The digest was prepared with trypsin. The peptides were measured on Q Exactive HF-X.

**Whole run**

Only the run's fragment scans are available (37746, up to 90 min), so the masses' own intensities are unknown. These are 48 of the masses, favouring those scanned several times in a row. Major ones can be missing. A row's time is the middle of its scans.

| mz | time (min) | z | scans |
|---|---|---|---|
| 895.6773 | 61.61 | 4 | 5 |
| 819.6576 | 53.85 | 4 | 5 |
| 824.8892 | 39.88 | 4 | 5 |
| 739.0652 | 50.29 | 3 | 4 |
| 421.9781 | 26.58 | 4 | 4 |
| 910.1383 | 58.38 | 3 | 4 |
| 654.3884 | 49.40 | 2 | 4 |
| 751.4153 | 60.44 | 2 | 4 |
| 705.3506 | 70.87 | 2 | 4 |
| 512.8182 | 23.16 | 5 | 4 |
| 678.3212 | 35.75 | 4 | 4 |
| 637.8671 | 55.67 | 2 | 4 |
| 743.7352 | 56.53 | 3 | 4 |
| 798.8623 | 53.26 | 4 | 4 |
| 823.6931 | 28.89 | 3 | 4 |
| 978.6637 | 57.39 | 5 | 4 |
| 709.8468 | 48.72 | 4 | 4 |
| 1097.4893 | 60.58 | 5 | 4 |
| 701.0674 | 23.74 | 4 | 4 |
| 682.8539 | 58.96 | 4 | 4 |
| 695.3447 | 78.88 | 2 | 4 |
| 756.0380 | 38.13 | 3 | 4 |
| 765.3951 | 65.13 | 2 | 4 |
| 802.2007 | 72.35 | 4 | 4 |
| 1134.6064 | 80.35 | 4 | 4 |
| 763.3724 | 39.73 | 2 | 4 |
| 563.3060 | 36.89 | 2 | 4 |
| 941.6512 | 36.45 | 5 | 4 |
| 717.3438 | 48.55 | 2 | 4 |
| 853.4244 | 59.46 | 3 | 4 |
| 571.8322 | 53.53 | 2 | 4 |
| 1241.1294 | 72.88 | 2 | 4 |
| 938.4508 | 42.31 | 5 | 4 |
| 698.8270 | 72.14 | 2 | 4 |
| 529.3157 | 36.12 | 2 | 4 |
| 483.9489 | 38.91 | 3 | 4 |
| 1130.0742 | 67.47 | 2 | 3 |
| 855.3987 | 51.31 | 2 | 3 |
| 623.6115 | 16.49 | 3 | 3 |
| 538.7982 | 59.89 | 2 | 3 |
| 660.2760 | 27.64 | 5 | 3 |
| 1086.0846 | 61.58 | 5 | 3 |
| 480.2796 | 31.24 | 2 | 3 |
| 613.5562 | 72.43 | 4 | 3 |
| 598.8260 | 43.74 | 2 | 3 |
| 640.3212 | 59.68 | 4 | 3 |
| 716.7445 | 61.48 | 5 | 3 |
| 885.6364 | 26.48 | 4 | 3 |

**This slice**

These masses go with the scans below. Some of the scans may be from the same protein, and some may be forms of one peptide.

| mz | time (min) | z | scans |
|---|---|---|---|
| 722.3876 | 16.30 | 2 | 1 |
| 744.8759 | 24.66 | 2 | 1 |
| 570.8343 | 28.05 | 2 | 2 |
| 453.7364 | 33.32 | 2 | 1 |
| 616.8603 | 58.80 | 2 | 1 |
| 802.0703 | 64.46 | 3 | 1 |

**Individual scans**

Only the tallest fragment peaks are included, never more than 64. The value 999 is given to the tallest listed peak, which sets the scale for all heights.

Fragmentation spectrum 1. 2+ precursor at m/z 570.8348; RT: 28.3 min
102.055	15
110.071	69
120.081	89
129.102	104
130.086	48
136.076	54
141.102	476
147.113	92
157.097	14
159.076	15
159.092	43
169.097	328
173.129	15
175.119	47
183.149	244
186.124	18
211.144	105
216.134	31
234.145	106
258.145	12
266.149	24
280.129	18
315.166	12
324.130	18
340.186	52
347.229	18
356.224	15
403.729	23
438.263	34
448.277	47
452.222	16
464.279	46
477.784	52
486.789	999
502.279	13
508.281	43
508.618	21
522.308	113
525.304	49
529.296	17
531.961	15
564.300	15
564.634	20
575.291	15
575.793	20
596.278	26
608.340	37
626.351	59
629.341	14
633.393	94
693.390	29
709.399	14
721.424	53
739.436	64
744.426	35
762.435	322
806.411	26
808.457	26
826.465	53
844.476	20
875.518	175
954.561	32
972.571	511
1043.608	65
Peak labels:
- y1 +K, 147.113
- y2 +S, 234.145
- y3 +L, 347.229
- y8, 875.518
- y8++, 438.263
- y9 +P, 972.571
- y9++, 486.789
- y10 +A, 1043.608
- y10++, 522.308
- b2 +PA, 169.097
- b3 +P, 266.149
- b6 +QLT, 608.340
- y1-H2O, 129.102
- y1-NH3, 130.086
- y2-H2O, 216.134
- y9-H2O, 954.561
- y9-H2O++, 477.784
- a2, 141.102
- internal PQLTVS, 626.351
Assignment: PAPQLTVSLSK, low / PAPLQTVSLSK, low
The peaks leave doubt about the order of one residue pair.

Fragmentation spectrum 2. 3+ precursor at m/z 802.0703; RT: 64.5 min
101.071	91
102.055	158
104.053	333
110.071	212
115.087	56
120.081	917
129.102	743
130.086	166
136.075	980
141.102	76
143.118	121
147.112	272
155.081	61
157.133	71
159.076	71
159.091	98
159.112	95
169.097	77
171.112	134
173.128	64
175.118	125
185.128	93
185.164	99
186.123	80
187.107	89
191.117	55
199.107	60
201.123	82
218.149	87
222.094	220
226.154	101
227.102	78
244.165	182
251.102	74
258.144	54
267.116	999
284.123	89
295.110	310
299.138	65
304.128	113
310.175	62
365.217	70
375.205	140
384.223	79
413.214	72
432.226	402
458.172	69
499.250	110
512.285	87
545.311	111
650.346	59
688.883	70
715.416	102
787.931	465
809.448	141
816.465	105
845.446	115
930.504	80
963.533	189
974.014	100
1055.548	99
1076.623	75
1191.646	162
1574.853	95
Peak labels:
- y1 +K, 147.112
- y3 +PM, 375.205
- y4 +G, 432.226
- y5 +I, 545.311
- y7 +GL, 715.416
- y8 +T, 816.465
- y9 +F, 963.533
- y10 +I, 1076.623
- y11 +D, 1191.646
- y12++ +K(cam), 688.883
- y14 +PT, 1574.853
- y14++, 787.931
- y15++ +D, 845.446
- y17++ +AV, 930.504
- y18++ +S, 974.014
- y19++ +Y, 1055.548
- b2 +MY, 295.110
- b3 +Y, 458.172
- y1-H2O, 129.102
- y1-NH3, 130.086
- a2, 267.116
- internal AV-CO, 143.118
- internal GP, 155.081
- internal SA, 159.076
- internal AV, 171.112
- internal PT, 199.107
- internal YS, 251.102
- internal SAV, 258.144
- internal PTK(cam), 384.223
- internal DPTK(cam), 499.250
- imm M, 104.053
- imm F, 120.081
- imm Y, 136.075
Assignment: MYYSAVDPTK(cam)DIFTGLIGPMK, high

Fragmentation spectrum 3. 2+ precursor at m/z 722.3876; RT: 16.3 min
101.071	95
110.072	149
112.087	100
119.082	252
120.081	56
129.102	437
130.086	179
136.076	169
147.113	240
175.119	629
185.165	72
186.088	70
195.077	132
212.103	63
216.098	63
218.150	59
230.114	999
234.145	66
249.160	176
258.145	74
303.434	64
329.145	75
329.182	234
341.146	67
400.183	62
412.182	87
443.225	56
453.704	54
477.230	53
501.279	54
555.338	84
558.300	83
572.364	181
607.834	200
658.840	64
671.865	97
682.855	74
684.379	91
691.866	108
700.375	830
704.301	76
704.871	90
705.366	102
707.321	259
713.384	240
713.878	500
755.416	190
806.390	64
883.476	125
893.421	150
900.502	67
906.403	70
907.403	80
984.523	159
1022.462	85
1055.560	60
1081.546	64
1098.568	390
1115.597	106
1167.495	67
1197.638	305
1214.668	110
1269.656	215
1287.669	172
Peak labels:
- y1 +R, 175.119
- y4 +QLR, 572.364
- y9, 1115.597
- y9++, 558.300
- y10 +V, 1214.668
- y10++, 607.834
- y11++ +Q, 671.865
- b2 +TQ, 230.114
- b3 +V, 329.182
- b11, 1269.656
- y4-NH3, 555.338
- y9-NH3, 1098.568
- y10-NH3, 1197.638
- b2-H2O, 212.103
- prec-H2O++, 713.384
- prec-NH3++, 713.878
- imm Q, 101.071
- imm R-NH3, 112.087
Assignment: TQVDTQAQQLRR, high

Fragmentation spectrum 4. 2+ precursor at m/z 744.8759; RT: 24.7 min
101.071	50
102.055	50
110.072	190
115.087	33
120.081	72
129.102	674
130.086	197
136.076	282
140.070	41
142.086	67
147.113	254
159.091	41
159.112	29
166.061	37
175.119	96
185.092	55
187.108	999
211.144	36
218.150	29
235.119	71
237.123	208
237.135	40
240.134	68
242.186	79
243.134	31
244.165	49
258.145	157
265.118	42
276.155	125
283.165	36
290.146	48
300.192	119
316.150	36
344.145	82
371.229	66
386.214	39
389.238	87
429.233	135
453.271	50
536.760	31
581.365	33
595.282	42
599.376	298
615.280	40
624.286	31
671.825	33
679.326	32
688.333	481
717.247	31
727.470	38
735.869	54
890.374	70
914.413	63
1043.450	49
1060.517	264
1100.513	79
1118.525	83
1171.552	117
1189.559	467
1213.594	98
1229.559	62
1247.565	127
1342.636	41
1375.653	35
Peak labels:
- y1 +K, 147.113
- y2 +E, 276.155
- y3 +L, 389.238
- y11, 1375.653
- y11++, 688.333
- b2 +IE, 243.134
- b9, 1100.513
- b10 +L, 1213.594
- b11 +E, 1342.636
- b11++, 671.825
- y1-H2O, 129.102
- y1-NH3, 130.086
- y2-H2O, 258.145
- y3-H2O, 371.229
- y11-H2O++, 679.326
- prec-H2O++, 735.869
- imm Q, 101.071
- imm E, 102.055
Assignment: IEGLQEC(cam)RNLEK, very low / KQDQ(deam)EKDNLIEK, very low / KQ(deam)DQEKDNLIEK, very low / KQDQEKDN(deam)LIEK, very low

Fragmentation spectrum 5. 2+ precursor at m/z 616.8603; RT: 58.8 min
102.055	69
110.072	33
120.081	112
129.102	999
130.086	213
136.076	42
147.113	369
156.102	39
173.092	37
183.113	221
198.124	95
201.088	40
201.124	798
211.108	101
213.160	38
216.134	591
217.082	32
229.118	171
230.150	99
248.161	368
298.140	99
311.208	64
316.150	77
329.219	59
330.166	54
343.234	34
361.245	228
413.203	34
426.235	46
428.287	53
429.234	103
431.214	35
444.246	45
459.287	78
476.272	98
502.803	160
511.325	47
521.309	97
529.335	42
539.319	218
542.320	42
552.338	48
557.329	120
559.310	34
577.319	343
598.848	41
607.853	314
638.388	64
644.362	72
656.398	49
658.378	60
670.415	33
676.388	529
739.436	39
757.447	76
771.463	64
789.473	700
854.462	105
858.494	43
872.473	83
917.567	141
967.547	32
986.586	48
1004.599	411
Peak labels:
- y1 +K, 147.113
- y5, 577.319
- y6 +V, 676.388
- y8 +LK, 917.567
- y8++, 459.287
- y9 +S, 1004.599
- y9++, 502.803
- b2 +DL, 229.118
- b3 +S, 316.150
- b4 +L, 429.234
- b5 +K, 557.329
- b6 +V, 656.398
- y1-H2O, 129.102
- y1-NH3, 130.086
- y2-H2O, 216.134
- y3-H2O, 329.219
- y5-H2O, 559.310
- y6-H2O, 658.378
- y9-H2O, 986.586
- b2-H2O, 211.108
- b3-H2O, 298.140
- b5-H2O, 539.319
- b6-H2O, 638.388
- a2, 201.124
- a5, 529.335
- prec-H2O++, 607.853
- internal VET, 330.166
- internal SLKV, 428.287
- internal ETLS, 431.214
- imm E, 102.055
Assignment: DLSLKVETLSK, moderate / DLSLKVTELSK, very low
The peaks leave doubt about the order of one residue pair.

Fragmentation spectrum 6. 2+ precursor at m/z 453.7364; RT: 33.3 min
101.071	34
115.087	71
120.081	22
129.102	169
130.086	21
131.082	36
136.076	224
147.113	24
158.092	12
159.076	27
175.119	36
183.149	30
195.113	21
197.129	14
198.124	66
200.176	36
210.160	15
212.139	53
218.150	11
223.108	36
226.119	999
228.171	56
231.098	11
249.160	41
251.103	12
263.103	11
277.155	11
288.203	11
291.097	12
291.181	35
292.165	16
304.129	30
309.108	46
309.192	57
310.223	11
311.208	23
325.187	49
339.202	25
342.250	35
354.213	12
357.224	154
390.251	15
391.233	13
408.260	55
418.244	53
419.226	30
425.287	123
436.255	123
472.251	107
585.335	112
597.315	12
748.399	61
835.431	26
Peak labels:
- y1 +K, 147.113
- y6, 748.399
- y7 +S, 835.431
- b2 +AS, 159.076
- b4 +K(cam)Q, 472.251
- y1-H2O, 129.102
- y1-NH3, 130.086
- a2, 131.082
- imm Q, 101.071
Assignment: ASK(cam)QSNSK, low

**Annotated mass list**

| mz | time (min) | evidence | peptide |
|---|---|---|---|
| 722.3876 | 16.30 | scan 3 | TQVDTQAQQLRR |
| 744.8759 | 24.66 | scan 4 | IEGLQEC(cam)RNLEK (only a guess) |
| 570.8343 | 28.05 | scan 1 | PAPQLTVSLSK (only a guess) |
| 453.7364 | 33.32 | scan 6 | ASK(cam)QSNSK (only a guess) |
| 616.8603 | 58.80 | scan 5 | DLSLKVETLSK (uncertain) |
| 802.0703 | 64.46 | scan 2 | MYYSAVDPTK(cam)DIFTGLIGPMK |